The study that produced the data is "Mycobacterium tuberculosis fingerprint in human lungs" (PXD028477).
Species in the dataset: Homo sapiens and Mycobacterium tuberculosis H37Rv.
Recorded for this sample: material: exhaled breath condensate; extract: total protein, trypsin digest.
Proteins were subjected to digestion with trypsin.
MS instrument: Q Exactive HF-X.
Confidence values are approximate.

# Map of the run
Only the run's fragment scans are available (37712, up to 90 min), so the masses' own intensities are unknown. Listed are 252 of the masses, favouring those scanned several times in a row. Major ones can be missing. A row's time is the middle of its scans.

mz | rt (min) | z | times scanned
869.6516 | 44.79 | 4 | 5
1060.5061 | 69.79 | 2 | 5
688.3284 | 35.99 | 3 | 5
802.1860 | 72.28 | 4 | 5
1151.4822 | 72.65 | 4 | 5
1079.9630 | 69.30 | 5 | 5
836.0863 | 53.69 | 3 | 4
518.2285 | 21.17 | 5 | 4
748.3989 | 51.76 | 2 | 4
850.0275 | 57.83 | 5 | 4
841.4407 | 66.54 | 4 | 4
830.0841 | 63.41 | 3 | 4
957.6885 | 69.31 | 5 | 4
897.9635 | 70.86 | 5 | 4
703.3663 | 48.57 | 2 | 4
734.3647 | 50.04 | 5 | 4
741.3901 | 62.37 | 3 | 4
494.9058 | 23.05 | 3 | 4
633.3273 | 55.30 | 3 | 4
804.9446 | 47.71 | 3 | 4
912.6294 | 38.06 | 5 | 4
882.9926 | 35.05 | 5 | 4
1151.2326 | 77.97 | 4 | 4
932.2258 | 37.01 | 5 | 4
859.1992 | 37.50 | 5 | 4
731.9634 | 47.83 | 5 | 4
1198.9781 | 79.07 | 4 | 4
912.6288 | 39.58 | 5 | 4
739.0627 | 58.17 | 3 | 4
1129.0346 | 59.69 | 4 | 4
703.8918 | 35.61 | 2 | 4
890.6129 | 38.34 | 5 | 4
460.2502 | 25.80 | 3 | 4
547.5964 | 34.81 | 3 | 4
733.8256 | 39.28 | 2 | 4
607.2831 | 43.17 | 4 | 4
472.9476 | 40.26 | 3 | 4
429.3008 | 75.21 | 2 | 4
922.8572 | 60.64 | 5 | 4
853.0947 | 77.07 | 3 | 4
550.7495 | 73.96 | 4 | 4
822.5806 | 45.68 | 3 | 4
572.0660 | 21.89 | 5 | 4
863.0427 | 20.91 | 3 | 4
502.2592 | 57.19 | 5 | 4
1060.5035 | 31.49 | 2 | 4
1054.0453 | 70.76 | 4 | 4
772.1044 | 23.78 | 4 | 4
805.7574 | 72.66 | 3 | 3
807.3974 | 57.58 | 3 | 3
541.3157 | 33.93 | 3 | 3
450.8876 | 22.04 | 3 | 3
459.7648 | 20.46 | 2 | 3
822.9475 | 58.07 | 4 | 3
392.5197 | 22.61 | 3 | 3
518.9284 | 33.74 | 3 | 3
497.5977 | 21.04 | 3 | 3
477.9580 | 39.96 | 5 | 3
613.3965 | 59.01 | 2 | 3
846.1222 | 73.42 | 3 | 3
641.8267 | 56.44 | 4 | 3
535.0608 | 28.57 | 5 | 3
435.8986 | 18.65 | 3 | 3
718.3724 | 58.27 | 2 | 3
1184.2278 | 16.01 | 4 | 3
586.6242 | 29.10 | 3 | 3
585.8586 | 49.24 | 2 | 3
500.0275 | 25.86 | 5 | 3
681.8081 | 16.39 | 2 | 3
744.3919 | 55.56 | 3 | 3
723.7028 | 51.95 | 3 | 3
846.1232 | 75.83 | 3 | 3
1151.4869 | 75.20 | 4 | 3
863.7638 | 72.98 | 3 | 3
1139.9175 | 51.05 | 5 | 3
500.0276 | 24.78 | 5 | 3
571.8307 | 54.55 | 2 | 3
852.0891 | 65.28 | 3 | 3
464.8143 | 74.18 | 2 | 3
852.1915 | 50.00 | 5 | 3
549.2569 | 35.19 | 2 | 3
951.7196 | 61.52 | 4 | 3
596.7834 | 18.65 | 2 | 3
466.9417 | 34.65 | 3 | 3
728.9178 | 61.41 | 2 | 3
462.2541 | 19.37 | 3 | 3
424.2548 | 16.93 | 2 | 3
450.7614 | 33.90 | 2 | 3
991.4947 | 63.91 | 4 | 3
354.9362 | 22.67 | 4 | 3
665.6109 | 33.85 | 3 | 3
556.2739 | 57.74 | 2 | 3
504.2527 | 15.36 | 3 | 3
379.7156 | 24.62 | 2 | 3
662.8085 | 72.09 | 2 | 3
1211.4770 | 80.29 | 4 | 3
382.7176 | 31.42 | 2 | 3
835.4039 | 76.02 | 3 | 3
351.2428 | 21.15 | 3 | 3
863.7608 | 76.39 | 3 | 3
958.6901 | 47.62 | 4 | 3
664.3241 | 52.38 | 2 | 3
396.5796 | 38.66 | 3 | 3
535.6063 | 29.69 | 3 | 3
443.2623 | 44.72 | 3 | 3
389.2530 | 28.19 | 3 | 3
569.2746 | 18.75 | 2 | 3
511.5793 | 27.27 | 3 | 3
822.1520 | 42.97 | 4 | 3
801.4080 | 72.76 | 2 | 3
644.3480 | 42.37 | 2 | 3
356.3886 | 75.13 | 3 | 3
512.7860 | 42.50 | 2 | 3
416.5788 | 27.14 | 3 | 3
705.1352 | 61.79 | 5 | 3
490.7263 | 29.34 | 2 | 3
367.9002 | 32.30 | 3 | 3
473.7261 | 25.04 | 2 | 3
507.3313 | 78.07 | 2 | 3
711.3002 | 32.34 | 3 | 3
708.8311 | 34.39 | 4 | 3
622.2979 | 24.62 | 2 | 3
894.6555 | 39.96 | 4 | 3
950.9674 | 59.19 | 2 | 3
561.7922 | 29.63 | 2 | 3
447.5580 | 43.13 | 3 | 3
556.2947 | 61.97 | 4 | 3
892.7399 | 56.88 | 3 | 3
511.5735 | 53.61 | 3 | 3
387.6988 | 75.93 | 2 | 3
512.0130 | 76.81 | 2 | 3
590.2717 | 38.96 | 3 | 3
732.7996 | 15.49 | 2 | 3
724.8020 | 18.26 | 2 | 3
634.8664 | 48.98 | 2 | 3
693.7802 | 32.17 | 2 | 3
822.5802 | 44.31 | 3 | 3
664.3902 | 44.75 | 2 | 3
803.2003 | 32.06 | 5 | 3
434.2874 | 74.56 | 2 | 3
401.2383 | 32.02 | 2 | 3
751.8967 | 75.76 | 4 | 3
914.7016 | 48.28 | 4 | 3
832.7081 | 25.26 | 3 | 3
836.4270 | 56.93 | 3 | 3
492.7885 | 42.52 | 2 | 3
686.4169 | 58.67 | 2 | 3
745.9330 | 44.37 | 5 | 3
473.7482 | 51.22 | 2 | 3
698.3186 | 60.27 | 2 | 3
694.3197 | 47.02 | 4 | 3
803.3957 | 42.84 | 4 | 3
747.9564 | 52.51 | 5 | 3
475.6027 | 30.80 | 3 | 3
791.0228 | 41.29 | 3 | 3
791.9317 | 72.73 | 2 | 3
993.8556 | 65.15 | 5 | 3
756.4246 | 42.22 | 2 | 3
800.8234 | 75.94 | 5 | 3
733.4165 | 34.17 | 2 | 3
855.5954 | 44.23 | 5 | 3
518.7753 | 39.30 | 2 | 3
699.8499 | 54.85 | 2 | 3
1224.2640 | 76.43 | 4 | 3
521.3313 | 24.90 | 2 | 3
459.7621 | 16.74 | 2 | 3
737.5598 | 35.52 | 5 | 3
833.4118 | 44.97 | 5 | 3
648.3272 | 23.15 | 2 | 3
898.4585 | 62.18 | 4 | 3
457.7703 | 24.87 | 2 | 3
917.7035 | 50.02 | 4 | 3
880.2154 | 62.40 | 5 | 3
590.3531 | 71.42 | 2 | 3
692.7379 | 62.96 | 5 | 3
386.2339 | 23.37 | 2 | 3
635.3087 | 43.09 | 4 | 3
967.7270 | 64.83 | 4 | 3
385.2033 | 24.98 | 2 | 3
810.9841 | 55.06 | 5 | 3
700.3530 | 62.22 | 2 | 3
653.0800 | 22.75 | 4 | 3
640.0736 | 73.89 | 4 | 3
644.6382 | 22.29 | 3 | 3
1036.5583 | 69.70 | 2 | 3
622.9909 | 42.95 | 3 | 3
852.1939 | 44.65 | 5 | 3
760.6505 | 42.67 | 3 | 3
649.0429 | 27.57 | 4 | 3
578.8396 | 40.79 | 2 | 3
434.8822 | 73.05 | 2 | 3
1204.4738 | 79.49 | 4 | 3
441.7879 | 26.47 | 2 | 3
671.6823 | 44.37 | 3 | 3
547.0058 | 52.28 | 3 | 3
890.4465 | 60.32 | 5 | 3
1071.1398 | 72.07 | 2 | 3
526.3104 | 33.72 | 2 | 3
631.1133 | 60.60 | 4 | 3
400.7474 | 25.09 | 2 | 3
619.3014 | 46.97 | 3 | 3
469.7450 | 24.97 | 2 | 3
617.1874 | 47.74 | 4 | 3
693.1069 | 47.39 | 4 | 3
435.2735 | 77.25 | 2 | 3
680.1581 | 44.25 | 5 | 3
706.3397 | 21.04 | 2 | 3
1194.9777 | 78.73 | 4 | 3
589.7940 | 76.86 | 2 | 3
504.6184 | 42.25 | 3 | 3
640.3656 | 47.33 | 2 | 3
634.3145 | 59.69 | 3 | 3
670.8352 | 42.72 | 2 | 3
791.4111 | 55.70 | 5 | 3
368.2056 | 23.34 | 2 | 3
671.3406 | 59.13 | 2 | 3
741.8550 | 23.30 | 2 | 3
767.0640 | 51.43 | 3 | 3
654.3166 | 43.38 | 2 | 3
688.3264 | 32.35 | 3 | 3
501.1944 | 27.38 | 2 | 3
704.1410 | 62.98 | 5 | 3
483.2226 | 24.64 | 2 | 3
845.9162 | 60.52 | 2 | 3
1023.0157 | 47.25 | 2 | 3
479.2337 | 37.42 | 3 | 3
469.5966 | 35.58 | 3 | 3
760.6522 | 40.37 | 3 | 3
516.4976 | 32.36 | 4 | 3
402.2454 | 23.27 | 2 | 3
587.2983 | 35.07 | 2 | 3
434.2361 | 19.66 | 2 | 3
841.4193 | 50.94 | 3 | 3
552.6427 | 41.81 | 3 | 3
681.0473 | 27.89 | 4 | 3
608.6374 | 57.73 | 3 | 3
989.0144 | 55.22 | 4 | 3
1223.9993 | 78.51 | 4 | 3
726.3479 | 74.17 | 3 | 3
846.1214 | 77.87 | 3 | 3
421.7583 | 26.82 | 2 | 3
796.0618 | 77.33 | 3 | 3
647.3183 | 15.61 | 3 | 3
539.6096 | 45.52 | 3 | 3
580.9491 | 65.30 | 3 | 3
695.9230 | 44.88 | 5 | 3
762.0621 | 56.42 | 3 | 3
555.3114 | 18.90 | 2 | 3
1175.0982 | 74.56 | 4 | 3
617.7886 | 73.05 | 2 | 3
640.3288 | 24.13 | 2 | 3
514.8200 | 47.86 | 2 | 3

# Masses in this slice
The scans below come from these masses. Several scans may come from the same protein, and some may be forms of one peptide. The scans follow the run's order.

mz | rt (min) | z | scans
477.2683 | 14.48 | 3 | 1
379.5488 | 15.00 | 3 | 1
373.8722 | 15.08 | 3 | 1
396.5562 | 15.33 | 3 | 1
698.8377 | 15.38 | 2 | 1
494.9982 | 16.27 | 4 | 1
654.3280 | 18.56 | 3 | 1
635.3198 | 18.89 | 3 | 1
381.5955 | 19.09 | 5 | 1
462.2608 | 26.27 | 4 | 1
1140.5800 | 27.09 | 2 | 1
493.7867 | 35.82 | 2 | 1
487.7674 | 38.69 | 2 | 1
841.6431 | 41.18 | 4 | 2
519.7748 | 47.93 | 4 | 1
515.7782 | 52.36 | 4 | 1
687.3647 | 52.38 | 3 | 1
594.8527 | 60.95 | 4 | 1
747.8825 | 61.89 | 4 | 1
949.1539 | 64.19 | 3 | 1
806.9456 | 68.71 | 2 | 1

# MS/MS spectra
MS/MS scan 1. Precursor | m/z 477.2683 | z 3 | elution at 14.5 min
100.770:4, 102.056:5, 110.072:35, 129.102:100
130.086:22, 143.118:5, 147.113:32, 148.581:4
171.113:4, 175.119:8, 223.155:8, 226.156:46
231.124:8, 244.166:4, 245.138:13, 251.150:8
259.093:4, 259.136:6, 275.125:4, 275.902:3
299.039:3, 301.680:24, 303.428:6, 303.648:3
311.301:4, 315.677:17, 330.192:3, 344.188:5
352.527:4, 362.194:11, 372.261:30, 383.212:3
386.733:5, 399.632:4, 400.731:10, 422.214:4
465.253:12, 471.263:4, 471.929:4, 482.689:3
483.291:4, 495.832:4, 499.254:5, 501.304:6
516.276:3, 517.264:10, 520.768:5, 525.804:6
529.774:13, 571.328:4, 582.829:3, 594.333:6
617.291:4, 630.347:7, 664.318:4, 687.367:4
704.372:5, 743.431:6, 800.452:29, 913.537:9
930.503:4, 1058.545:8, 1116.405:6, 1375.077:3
Peak annotations:
ion	m/z
y1-18	129.102
PK internal	226.156
immonium H	110.072
y1	147.113
y3	372.261
b8	800.452
y1-17	130.086
b6^2	315.677
b10^2	529.774
b9^2	465.253
b4-18	362.194
b8^2	400.731
b5	517.264
y8	913.537
b10	1058.545
HL internal	251.150
HL-28 internal	223.155
b6	630.347
y9^2	525.804
b5^2	259.136
y10^2	594.333
y4	501.304
y6	743.431
b10-18^2	520.768
immonium E	102.056
b7^2	344.188
b5-18	499.254
LG-28 internal	143.118
LG internal	171.113
p-18^3	471.263
b7	687.367
y4-18	483.291
EE internal	259.093
HH internal	275.125
First choice: GGKHHLGLEEPKK
Estimated confidence: secure
Next best: none
From: Insulin-like growth factor-binding protein 2 (IGFBP2, P18065)

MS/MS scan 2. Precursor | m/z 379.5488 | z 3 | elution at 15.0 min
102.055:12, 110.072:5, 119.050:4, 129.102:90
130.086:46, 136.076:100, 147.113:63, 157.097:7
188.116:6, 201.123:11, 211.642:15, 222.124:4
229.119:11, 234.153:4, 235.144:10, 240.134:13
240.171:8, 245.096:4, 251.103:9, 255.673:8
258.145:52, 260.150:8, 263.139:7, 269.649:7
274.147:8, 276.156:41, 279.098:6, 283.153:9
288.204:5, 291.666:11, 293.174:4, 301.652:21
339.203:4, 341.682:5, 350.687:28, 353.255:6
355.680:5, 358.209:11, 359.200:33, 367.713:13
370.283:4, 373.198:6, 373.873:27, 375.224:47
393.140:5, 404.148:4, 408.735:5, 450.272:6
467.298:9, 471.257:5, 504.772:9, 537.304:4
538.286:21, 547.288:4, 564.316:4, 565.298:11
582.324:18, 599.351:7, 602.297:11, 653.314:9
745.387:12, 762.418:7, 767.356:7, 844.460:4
Peak annotations:
ion	m/z
immonium Y	136.076
b2^2	129.102
y1	147.113
y2-18	258.145
y3	375.224
y1-17	130.086
y2	276.156
p-17^3	373.873
y4	538.286
b5-17	582.324
immonium E	102.055
b6-17	745.387
b5-17^2	291.666
VE-28 internal	201.123
VE internal	229.119
YV-28 internal	235.144
DY-28 internal	251.103
b4-17	467.298
y5	653.314
y8^2	504.772
b2-17	240.171
YV internal	263.139
y4^2	269.649
b6	762.418
b5	599.351
y6	767.356
y3^2	188.116
b6-17^2	373.198
b3-17	353.255
DY internal	279.098
KIND internal	471.257
NDY internal	393.140
b7-17	844.460
b3	370.283
b4-17^2	234.153
First choice: KKINDYVEK
Estimated confidence: secure
Next best: none

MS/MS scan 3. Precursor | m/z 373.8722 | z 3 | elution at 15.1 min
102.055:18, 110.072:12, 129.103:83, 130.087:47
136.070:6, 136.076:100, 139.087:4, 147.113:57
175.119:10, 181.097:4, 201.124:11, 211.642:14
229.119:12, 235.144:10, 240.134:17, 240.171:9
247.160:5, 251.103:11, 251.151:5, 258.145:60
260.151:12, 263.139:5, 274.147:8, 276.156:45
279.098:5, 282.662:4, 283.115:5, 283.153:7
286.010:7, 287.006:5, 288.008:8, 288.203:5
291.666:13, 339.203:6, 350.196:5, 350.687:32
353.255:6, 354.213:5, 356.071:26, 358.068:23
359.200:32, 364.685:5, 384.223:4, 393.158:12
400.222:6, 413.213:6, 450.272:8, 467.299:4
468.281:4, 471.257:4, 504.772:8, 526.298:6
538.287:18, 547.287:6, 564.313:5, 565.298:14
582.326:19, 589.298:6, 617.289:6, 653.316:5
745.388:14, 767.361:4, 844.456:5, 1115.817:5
Peak annotations: no assignments
First choice: not identified

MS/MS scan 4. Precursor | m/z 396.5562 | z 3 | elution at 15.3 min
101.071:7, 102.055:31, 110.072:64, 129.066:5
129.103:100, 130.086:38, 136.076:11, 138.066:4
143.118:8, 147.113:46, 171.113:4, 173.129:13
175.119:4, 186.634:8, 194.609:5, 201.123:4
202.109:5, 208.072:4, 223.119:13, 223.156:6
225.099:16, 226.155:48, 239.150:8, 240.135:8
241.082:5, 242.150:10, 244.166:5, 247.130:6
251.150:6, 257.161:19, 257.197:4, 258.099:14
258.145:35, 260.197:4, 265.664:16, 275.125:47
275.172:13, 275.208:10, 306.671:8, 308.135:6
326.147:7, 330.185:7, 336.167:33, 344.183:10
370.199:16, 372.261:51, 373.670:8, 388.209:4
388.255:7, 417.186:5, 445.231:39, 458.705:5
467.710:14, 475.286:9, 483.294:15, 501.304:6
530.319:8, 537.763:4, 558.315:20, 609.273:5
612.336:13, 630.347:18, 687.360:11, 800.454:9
Compared with scan 1, this peptide measures about 242.14 Da lighter. Recurring here: scan 1's y1, y3 and y4. Moved by the same mass, divided by the ion's charge: scan 1's b5 to 275.125 (b2 here), b5^2 to 138.066 (b2^2 here), b6 to 388.209 (b3 here), b6^2 to 194.609 (b3^2 here), b7 to 445.231 (b4 here).
Peak annotations:
ion	m/z
y1-18	129.103
immonium H	110.072
y3	372.261
PK internal	226.155
b2	275.125
y1	147.113
b4	445.231
y1-17	130.086
immonium E	102.055
b5	558.315
y5	630.347
b3-18	370.199
y4-18	483.294
b4^2	223.119
y5-18	612.336
b6	687.360
y2	275.208
y4-18^2	242.150
b6^2	344.183
y7	800.454
y5-18^2	306.671
a5	530.319
y3^2	186.634
LG-28 internal	143.118
a2	247.130
HL internal	251.150
y4	501.304
HL-28 internal	223.156
b3^2	194.609
b3	388.209
b2^2	138.066
LG internal	171.113
y2-18	257.197
First choice: HHLGLEEPKK
Estimated confidence: secure
Next best: none
From: Insulin-like growth factor-binding protein 2 (IGFBP2, P18065)

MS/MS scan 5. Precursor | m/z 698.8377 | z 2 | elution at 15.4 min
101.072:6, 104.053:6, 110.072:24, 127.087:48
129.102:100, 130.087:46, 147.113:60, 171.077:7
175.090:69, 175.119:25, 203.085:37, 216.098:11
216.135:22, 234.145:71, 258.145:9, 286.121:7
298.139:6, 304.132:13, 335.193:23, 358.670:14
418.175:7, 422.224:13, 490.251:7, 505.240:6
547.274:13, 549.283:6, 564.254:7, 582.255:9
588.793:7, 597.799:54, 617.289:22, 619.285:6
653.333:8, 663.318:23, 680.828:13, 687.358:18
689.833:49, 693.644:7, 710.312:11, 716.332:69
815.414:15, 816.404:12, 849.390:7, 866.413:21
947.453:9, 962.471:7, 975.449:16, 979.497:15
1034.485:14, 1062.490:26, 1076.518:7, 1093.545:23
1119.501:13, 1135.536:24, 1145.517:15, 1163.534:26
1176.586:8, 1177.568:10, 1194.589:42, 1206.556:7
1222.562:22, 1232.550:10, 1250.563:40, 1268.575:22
Peak annotations:
ion	m/z
y1-18	129.102
y2	234.145
a2	175.090
y1	147.113
y10^2	597.799
p-18^2	689.833
y1-17	130.087
y10	1194.589
b11	1250.563
b2	203.085
b10	1163.534
b9	1062.490
a10	1135.536
y11^2	663.318
y3	335.193
y9	1093.545
a11	1222.562
y2-18	216.135
y7	866.413
b6	687.358
b8	975.449
b7	815.414
b10-18	1145.517
y8	979.497
a9	1034.485
y9^2	547.274
y4	422.224
b3	304.132
TN internal	216.098
y6	710.312
b11-18	1232.550
y10-17	1177.568
y5	582.255
a8	947.453
y10-18	1176.586
y8-17	962.471
y7-17	849.390
y10-18^2	588.793
y9-17	1076.518
b3-18	286.121
b4	418.175
y8^2	490.251
immonium Q	101.072
immonium M	104.053
First choice: AMTNLRQC(cam)STSK
Estimated confidence: secure
Next best: none

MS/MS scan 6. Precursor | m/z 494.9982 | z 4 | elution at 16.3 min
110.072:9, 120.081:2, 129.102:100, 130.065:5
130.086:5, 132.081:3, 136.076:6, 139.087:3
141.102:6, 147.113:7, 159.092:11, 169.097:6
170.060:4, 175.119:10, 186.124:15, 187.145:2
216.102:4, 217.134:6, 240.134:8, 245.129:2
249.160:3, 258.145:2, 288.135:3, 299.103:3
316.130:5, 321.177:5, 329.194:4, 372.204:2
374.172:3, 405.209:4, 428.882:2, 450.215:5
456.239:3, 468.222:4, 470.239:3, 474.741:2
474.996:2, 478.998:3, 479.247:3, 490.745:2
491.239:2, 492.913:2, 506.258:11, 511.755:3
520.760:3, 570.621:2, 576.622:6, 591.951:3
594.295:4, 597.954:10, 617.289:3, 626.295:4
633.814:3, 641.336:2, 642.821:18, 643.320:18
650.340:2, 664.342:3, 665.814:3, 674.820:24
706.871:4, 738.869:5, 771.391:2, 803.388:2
Peak annotations:
ion	m/z
y10^2	674.820
y5	643.320
y10-64^2	642.821
b2	186.124
y4	506.258
immonium W	159.092
y1	175.119
y13^3	597.954
immonium H	110.072
b2-17	169.097
y11^2	738.869
y10^3	450.215
y9^2	626.295
y9-64^2	594.295
y3	405.209
y11-64^2	706.871
p-64^4	478.998
y10-18^2	665.814
p-64^4 iso1	479.247
PFE internal	374.172
y9-18^2	617.289
y11^3	492.913
b3	372.204
b11^3	491.239
p-17^4	490.745
y12-64^2	771.391
y12^2	803.388
immonium F	120.081
First choice: GKWEKPFEM(ox)K(cam)HTTER
Estimated confidence: favoured
Next best: GKWEKPFE(cam)M(ox)KHTTER, outside chance
These differ only in where the modification sits.

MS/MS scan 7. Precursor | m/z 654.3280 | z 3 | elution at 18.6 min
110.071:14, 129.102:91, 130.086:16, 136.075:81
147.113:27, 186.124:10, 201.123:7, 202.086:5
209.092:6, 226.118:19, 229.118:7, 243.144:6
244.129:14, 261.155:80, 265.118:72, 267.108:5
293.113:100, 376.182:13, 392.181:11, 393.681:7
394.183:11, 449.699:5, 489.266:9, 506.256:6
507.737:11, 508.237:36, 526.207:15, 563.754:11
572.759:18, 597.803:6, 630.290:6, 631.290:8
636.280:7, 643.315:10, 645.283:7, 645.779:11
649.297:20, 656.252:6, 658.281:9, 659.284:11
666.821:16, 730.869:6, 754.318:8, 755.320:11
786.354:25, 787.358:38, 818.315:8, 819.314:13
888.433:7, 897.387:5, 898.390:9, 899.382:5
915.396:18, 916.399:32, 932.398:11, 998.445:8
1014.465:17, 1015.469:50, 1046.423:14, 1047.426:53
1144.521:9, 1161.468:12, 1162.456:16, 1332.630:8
Peak annotations:
ion	m/z
y10^2	666.821
immonium H	110.071
y5	643.315
b2	186.124
y10	1332.630
y13^2	888.433
y11^2	730.869
y4	506.256
First choice: GKWEKPFEMK(cam)HTTER
Estimated confidence: outside chance
Next best: none

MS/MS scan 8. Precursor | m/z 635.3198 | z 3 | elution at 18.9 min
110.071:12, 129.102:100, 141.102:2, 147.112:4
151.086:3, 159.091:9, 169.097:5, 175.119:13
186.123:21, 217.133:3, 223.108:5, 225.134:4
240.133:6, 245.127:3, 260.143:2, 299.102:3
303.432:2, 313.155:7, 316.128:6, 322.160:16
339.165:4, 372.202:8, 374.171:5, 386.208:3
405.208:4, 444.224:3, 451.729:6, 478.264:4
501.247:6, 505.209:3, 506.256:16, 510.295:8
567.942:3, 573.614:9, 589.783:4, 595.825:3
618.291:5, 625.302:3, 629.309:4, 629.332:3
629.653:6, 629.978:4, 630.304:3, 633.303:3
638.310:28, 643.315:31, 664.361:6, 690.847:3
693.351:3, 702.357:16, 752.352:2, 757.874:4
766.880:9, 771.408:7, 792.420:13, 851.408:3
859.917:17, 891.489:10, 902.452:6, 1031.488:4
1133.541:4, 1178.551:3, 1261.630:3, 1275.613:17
Peak annotations:
ion	m/z
y5	643.315
y10^2	638.310
b2	186.123
y13^2	859.917
y10	1275.613
y5^2	322.160
y11^2	702.357
y4	506.256
y1	175.119
immonium H	110.071
immonium W	159.091
y12^2	766.880
y13^3	573.614
b3	372.202
y5-18^2	313.155
y6	771.408
y7^2	451.729
y7	902.452
WE internal	316.128
b4	501.247
b2-17	169.097
PFE internal	374.171
y12-18^2	757.874
b9	1133.541
y8	1031.488
y3	405.208
y9^2	589.783
PFEMK internal	633.303
y5-18	625.302
y11-18^2	693.351
PFEM internal	505.209
y13-17^2	851.408
b11-18^2	690.847
PF-28 internal	217.133
y9	1178.551
KWE internal	444.224
y6^2	386.208
b10	1261.630
PF internal	245.127
MK internal	260.143
First choice: GKWEKPFEMKHTTER
Estimated confidence: secure
Next best: none

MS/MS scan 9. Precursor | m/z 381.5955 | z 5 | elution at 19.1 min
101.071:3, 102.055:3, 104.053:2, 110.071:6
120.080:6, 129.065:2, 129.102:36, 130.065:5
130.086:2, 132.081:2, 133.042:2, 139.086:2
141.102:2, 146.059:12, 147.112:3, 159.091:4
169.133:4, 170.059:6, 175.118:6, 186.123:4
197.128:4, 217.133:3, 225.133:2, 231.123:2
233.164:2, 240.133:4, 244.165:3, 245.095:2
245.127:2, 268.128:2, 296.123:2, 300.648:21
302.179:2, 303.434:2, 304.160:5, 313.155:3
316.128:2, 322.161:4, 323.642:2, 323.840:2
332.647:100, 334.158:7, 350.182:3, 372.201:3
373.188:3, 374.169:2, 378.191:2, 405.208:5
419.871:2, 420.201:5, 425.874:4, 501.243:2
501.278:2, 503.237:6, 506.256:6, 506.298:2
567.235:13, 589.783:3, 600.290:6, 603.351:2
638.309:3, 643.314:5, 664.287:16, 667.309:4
The same neutral mass as scan 8, at another charge and at about the same time. The peaks in common include that scan's b4, y1, y3, y4, y5, y5^2, y9^2 and y10^2.
Peak annotations:
ion	m/z
immonium H	110.071
y4	506.256
y1	175.118
immonium F	120.080
y3	405.208
y2	304.160
y5	643.314
immonium W	159.091
b2	186.123
y5^2	322.161
y10^3	425.874
y5-18^2	313.155
y9^2	589.783
immonium E	102.055
b3	372.201
y10^2	638.309
p-17^5	378.191
immonium M	104.053
b4	501.243
First choice: GKWEKPFEMKHTTER
Estimated confidence: secure
Next best: none

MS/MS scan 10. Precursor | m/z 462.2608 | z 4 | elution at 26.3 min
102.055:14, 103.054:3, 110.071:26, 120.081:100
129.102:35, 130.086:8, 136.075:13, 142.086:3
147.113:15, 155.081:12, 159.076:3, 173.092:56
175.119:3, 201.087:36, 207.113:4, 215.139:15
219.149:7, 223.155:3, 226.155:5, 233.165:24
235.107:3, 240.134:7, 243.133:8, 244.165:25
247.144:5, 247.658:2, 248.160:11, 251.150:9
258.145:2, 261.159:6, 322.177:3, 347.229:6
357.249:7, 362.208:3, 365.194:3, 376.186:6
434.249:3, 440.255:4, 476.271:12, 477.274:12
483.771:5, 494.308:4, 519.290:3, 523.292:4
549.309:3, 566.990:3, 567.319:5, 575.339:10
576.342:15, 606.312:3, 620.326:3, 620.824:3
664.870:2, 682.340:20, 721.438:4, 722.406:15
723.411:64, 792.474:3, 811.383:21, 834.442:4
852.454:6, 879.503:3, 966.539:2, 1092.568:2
Peak annotations:
ion	m/z
immonium F	120.081
y1-18	129.102
immonium H	110.071
y2	244.165
a2	233.165
y1	147.113
immonium E	102.055
immonium Y	136.075
y1-17	130.086
y3	357.249
b2	261.159
b15^3	567.319
y2-18	226.155
y9^2	483.771
y6	721.438
y8^2	440.255
y4	494.308
b11^2 iso1	620.824
b11^2	620.326
a3	362.208
NLH internal	365.194
y8	879.503
y7	792.474
y15^3	566.990
y10^2	519.290
y12^2	664.870
y9	966.539
y4^2	247.658
First choice: FLEKKYASSANLHLPK
Estimated confidence: secure
Next best: none

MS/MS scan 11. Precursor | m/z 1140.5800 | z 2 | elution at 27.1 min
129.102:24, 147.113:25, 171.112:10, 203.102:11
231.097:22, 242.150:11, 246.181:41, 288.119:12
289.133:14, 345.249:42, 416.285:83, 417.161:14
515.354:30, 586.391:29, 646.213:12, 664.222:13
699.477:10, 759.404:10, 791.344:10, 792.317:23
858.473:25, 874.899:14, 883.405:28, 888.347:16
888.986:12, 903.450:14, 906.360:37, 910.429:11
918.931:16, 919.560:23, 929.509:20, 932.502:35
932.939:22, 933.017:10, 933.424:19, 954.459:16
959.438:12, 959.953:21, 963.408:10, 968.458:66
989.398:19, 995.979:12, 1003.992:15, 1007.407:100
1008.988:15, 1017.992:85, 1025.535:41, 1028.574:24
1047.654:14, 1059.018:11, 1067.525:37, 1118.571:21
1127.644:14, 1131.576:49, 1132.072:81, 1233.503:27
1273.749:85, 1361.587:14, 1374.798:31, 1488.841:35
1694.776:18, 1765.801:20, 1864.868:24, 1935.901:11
Peak annotations:
ion	m/z
b9	1007.407
b19^2	1017.992
y12	1273.749
y4	416.285
p-17^2	1132.072
b18^2	968.458
p-18^2	1131.576
y3	345.249
y2	246.181
y19^2	1025.535
b20^2	1067.525
b8	906.360
y14	1488.841
y17^2	932.502
y13	1374.798
y5	515.354
y6	586.391
b16^2	883.405
b11	1233.503
y1	147.113
b17	1864.868
y1-18	129.102
y9	919.560
b7	792.317
b17^2	932.939
b2	231.097
b18-17^2	959.953
b16	1765.801
b9-18	989.398
b15	1694.776
b8-18	888.347
b19-18^2	1008.988
y10	1047.654
b12	1361.587
b4	417.161
b16-17^2	874.899
C(cam)K internal	289.133
b6	664.222
y16^2	888.986
b3	288.119
b6-18	646.213
b18	1935.901
b20-17^2	1059.018
AVA internal	242.150
a2	203.102
b14^2	791.344
AV internal	171.112
y7	699.477
First choice: TEGESC(cam)KNTPEKGYLAVAVVK
Estimated confidence: secure
Next best: none

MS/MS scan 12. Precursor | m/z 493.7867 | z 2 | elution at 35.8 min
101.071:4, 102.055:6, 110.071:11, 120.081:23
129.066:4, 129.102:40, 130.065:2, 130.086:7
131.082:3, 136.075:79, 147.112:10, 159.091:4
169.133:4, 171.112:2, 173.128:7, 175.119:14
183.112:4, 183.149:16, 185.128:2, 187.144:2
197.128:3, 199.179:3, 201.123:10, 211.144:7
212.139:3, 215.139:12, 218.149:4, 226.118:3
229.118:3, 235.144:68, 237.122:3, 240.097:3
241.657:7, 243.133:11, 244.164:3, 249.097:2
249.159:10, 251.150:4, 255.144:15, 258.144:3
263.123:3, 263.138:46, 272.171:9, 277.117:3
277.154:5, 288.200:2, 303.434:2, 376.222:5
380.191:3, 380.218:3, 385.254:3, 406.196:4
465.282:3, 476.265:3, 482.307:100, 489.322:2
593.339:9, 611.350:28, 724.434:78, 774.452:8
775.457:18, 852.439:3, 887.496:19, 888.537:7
Peak annotations:
ion	m/z
y4	482.307
immonium Y	136.075
y6	724.434
a2	235.144
b2	263.138
y5	611.350
y7	887.496
PL-28 internal	183.149
y2-17	255.144
y1	175.119
LE-28 internal	215.139
LE internal	243.133
YL-28 internal	249.159
y5-18	593.339
y2	272.171
y4^2	241.657
PL internal	211.144
immonium E	102.055
b3	376.222
YL internal	277.154
YLE internal	406.196
y4-17	465.282
y3	385.254
First choice: VYLEPLPR
Estimated confidence: secure
Next best: none

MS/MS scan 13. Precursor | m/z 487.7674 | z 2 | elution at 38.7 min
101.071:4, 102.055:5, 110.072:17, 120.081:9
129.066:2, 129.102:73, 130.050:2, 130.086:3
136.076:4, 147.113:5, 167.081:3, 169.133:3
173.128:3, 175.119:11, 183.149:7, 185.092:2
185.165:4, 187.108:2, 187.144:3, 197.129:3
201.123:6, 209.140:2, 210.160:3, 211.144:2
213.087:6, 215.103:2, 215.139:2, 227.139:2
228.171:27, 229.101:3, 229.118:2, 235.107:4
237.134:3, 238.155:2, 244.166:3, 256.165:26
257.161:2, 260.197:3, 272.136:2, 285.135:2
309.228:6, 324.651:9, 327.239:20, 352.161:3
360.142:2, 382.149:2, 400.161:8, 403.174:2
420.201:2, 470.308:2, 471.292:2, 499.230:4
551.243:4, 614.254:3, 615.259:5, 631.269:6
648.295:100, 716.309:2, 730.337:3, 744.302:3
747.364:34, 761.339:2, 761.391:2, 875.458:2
Peak annotations:
ion	m/z
y5	648.295
y6	747.364
b2	228.171
b3	327.239
y1	175.119
y5^2	324.651
b3-18	309.228
y5-17	631.269
y4	551.243
VP-28 internal	169.133
PM internal	229.101
b2-18	210.160
VP internal	197.129
y6-17	730.337
y3	420.201
y7	875.458
b2-17	211.144
y2-17	272.136
y3-17	403.174
PMM internal	360.142
First choice: VKVPMMNR
Estimated confidence: secure
Next best: none

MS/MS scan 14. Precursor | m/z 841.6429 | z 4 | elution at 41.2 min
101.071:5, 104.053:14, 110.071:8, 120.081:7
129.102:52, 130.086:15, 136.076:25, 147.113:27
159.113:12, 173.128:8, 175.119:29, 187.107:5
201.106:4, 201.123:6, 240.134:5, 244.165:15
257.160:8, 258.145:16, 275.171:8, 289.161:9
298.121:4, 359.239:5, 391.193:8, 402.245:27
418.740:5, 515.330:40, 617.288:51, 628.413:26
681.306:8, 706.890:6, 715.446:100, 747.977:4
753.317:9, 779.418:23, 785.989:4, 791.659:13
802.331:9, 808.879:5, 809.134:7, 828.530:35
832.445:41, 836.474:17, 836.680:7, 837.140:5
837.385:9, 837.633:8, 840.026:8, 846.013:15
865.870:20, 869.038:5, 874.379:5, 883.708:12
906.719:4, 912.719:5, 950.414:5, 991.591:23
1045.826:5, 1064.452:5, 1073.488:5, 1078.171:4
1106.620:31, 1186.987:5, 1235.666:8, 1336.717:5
Peak annotations:
ion	m/z
y6	715.446
a2	129.102
y4	515.330
y7	828.530
y9	1106.620
y1	175.119
y3	402.245
y5	628.413
immonium Y	136.076
y8	991.591
b3	258.145
b20^3	846.013
immonium M	104.053
b19^3	791.659
b21^3	883.708
b18^3	753.317
p-17^4	837.385
y2	289.161
p-17^4 iso1	837.633
LS-28 internal	173.128
y10	1235.666
LS internal	201.123
p-18^4	837.140
b23^3	950.414
b22^3	912.719
y11	1336.717
b19^2	1186.987
b3-18	240.134
First choice: VGTRC(cys)C(cam)TKPESERM(ox)PC(cam)TEDYLSLILNR
Estimated confidence: outside chance
Next best: none

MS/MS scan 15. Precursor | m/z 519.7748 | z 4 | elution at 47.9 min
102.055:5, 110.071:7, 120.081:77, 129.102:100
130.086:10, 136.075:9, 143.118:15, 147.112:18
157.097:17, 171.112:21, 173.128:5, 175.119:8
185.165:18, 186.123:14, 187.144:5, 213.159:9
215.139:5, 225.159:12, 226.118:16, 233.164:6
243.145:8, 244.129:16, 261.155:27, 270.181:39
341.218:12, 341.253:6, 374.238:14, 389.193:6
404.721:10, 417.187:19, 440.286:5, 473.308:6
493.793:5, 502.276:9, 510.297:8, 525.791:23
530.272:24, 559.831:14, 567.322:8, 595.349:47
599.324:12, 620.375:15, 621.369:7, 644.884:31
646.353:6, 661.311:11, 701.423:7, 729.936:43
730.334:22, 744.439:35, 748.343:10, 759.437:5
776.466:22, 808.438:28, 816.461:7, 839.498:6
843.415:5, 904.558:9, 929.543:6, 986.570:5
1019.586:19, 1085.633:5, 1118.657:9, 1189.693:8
Peak annotations:
ion	m/z
immonium F	120.081
y6-64	744.439
y6	808.438
b5-18	530.272
y9^2	525.791
b4-18	417.187
y10^2	599.324
b6-18	661.311
b7-18	748.343
y6^2	404.721
immonium Y	136.075
y1	175.119
GGK internal	243.145
y10-64^2	567.322
immonium H	110.071
y9-64	986.570
y9-64^2	493.793
a1	102.055
First choice: EPAHLMSLFGGKPM(ox)IIYR
Estimated confidence: uncertain
Next best: none
Probable co-eluting peptide: VGLVAVDKGVFVLNK/3 at m/z 519.98, with y1 147.112, b2 157.097, y2 261.155, b3 270.181, y3 374.238, b5 440.286, y4 473.308, y5 620.375, y7 776.466, b9 839.498, y8 904.558, y9 1019.586, b11 1085.633, y10 1118.657, y11 1189.693

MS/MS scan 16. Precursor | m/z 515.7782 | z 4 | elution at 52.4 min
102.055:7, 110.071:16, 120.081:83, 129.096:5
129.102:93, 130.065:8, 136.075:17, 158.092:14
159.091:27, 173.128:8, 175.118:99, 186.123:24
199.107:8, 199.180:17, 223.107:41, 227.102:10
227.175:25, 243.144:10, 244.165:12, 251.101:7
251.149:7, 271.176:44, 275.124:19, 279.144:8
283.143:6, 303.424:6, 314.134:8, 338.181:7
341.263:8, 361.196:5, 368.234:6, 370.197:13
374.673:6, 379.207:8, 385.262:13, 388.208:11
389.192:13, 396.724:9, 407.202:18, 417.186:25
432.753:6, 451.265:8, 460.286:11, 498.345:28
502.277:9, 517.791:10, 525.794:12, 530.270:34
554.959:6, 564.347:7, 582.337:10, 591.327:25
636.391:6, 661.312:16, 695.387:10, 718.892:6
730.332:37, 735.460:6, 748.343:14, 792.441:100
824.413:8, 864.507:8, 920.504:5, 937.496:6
Peak annotations:
ion	m/z
y6	792.441
y1	175.118
immonium F	120.081
b5-18	530.270
b4-18	417.186
II internal	227.175
y10^2	591.327
GK internal	186.123
II-28 internal	199.180
immonium Y	136.075
immonium H	110.071
b6-18	661.312
b7-18	748.343
y1-17	158.092
y6-17^2	388.208
y9^2	517.791
GGK internal	243.144
y5	695.387
b2	227.102
y6^2	396.724
y3	451.265
a2	199.107
a1	102.055
y2	338.181
y4	564.347
HL internal	251.149
b7-18^2	374.673
First choice: EPAHLMSLFGGKPMIIYR
Estimated confidence: secure
Next best: none

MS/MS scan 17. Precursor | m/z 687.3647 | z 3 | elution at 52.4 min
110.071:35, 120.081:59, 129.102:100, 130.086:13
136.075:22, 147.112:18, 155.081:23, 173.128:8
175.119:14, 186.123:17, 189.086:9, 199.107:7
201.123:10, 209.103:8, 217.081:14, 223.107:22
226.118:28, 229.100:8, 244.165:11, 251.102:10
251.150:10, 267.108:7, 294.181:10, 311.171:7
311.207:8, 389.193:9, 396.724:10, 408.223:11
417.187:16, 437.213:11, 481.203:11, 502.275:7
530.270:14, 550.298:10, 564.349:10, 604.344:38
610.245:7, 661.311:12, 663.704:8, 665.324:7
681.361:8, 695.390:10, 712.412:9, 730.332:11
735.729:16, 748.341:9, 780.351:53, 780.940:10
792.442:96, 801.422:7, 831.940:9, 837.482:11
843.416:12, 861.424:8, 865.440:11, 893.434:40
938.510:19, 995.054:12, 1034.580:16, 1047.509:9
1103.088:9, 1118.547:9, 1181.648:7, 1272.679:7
Same neutral mass as scan 16, in a different charge state and at about the same time. Shared peaks include scan 16's y1, y4, y5, y6 and y6^2.
Peak annotations:
ion	m/z
y6	792.442
immonium F	120.081
immonium H	110.071
immonium Y	136.075
b4-18	417.187
y9	1034.580
b5-18	530.270
y1	175.119
b6-18	661.311
y4	564.349
y6^2	396.724
y5	695.390
b7-18	748.341
p-18^3	681.361
b8-18	861.424
y10	1181.648
a2	199.107
First choice: EPAHLMSLFGGKPMIIYR
Estimated confidence: probable
Next best: none
Probable co-eluting peptide: AVEHLDDLPGALSELSDLHAHKLRVDPVNFK/5 at m/z 687.96, with y1 147.112, y2 294.181, y3 408.223, b4 437.213, b5 550.298, y5 604.344, b6 665.324, b7 780.351, b8 893.434, b10 1047.509, b11 1118.547

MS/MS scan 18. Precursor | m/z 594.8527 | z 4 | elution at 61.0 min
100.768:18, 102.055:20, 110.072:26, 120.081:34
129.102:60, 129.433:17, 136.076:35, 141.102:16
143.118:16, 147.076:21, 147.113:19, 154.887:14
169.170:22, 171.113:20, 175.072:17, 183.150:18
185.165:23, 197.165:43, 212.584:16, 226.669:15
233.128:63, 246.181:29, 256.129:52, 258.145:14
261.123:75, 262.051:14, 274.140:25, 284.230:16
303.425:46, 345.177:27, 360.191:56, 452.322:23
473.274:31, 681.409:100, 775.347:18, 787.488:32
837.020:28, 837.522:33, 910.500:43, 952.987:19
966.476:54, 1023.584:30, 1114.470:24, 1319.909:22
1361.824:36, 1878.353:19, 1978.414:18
Peak annotations:
ion	m/z
y12^2	681.409
y1-18	129.102
VPY internal	360.191
b3-18	256.129
y8	910.500
y12	1361.824
immonium Y	136.076
y15^2 iso1	837.522
y14^2	787.488
PYVI internal	473.274
y9	1023.584
y2	246.181
y15^2	837.020
b4	345.177
immonium H	110.072
b3	274.140
PLKI internal	452.322
a2	147.076
immonium E	102.055
y1	147.113
b2	175.072
SVA internal	258.145
First choice: SSVAVPYVIVPLKIGLHEVEVK
Estimated confidence: probable
Next best: none

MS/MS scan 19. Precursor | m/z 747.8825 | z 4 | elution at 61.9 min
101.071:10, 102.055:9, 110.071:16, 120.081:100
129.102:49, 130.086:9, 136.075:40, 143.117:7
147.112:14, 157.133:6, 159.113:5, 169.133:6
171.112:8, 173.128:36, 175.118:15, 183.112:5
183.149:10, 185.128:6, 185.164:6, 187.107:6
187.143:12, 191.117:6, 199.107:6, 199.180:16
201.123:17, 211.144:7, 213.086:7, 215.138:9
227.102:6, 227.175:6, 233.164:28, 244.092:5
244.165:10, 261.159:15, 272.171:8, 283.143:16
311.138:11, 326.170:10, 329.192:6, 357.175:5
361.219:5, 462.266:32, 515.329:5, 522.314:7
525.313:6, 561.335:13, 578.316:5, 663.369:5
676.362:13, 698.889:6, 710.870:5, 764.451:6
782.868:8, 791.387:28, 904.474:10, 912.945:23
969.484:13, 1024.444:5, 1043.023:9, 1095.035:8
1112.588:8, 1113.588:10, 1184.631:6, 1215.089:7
Peak annotations:
ion	m/z
immonium F	120.081
VT-28 internal	173.128
y4	462.266
a2	233.164
y7	791.387
b17^2	912.945
VT internal	201.123
immonium H	110.071
LL-28 internal	199.180
b2	261.159
y1	175.118
b18^2	969.484
y6	676.362
y5	561.335
IT-28 internal	187.143
y8	904.474
immonium Q	101.071
b19^2	1043.023
IT internal	215.138
PD internal	213.086
LL internal	227.175
AI-28 internal	157.133
AI internal	185.128
VS internal	187.107
LDQ internal	357.175
y3	361.219
VT-18 internal	183.112
VS-28 internal	159.113
DQ internal	244.092
First choice: FLLDQAITSAGRHPDSDIFLDDVTVSR
Estimated confidence: probable
Next best: none
From: Glycogen accumulation regulator GarA (garA, P9WJA9, Mycobacterium tuberculosis)

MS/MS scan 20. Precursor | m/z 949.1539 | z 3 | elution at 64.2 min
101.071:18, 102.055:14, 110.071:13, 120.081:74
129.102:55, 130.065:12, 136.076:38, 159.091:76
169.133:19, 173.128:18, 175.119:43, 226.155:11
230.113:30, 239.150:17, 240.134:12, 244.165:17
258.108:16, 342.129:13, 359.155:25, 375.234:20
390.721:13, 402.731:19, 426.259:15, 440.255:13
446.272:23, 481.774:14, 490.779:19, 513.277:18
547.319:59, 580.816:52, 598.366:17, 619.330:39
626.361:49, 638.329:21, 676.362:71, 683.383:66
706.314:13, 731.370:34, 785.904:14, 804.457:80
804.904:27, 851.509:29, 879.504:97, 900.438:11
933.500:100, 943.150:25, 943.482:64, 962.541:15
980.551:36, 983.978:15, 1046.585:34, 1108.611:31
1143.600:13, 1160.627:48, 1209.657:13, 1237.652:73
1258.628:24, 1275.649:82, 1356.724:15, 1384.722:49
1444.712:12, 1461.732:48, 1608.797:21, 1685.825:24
Peak annotations:
ion	m/z
y8	933.500
b8	879.504
y11	1275.649
y7	804.457
immonium W	159.091
b2-17^2	120.081
b11	1237.652
y6	676.362
b6	683.383
p-17^3	943.482
y5	547.319
y10^2	580.816
b12	1384.722
b5	626.361
y12	1461.732
y10	1160.627
y1	175.119
b11^2	619.330
b9	980.551
y12^2	731.370
y9	1046.585
b10	1108.611
TQ internal	230.113
a8	851.509
y13^2	804.904
p-18^3	943.150
TQE internal	359.155
b14	1685.825
y11-17	1258.628
y4	446.272
y11^2	638.329
y13	1608.797
y3	375.234
y7^2	402.731
b9^2	490.779
immonium Q	101.071
b4	513.277
b2-17	239.150
a5	598.366
EQ internal	258.108
y16^2	983.978
b9-18	962.541
a12	1356.724
b9-18^2	481.774
b13^2	785.904
immonium E	102.055
b7^2	390.721
b8^2	440.255
y10-17	1143.600
a11	1209.657
y12-17	1444.712
b15^2	900.438
First choice: VREQLGPVTQEFWDNLEKETASLR
Estimated confidence: secure
Next best: none

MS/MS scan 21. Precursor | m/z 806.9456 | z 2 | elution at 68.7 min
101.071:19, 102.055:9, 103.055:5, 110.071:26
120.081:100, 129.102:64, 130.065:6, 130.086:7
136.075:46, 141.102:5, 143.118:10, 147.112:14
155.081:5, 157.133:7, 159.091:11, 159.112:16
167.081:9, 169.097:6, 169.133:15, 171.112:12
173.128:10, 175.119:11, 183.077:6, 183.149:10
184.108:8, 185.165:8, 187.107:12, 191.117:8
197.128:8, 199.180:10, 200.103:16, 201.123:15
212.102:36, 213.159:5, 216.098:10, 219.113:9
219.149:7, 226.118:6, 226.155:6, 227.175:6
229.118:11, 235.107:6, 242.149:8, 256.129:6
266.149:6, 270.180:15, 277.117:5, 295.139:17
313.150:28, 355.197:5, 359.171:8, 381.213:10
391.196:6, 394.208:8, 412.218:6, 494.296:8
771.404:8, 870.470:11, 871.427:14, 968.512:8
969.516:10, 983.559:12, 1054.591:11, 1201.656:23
Peak annotations:
ion	m/z
immonium F	120.081
y1-18	129.102
immonium Y	136.075
b2	212.102
b3	313.150
y10	1201.656
b3-18	295.139
TV internal	201.123
y1	147.112
y8	983.559
y9	1054.591
y7	870.470
y3	381.213
NT internal	216.098
TV-28 internal	173.128
FA internal	219.113
LV-28 internal	185.165
y6	771.404
a2	184.108
b4-18	394.208
FA-28 internal	191.117
y4	494.296
y1-17	130.086
NYI internal	391.196
b4	412.218
SF internal	235.107
LV internal	213.159
First choice: PNTVFALVNYISFK
Estimated confidence: secure
Next best: none

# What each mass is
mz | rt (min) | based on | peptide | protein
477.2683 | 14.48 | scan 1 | GGKHHLGLEEPKK | IGFBP2
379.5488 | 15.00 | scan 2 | KKINDYVEK | -
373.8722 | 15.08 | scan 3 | no label | -
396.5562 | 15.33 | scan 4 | HHLGLEEPKK | IGFBP2
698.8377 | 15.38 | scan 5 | AMTNLRQC(cam)STSK | -
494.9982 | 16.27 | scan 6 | GKWEKPFEM(ox)K(cam)HTTER (uncertain) | -
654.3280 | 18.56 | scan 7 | GKWEKPFEMK(cam)HTTER (only a guess) | -
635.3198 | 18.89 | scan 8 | GKWEKPFEMKHTTER | -
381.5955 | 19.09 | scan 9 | GKWEKPFEMKHTTER | -
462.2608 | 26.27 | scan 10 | FLEKKYASSANLHLPK | -
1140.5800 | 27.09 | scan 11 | TEGESC(cam)KNTPEKGYLAVAVVK | -
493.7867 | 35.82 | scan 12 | VYLEPLPR | -
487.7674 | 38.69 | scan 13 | VKVPMMNR | -
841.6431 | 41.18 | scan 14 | VGTRC(cys)C(cam)TKPESERM(ox)PC(cam)TEDYLSLILNR (only a guess) | -
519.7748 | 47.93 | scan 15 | EPAHLMSLFGGKPM(ox)IIYR (uncertain) | -
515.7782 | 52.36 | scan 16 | EPAHLMSLFGGKPMIIYR | -
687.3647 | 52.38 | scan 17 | EPAHLMSLFGGKPMIIYR | -
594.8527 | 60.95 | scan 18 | SSVAVPYVIVPLKIGLHEVEVK | -
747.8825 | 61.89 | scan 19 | FLLDQAITSAGRHPDSDIFLDDVTVSR | garA
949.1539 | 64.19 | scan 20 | VREQLGPVTQEFWDNLEKETASLR | -
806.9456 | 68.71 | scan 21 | PNTVFALVNYISFK | -

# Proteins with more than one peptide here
- Scans 1 and 4: 2 peptides of Insulin-like growth factor-binding protein 2 (IGFBP2, P18065). These scans cover residues 205-217 of its 325 residues.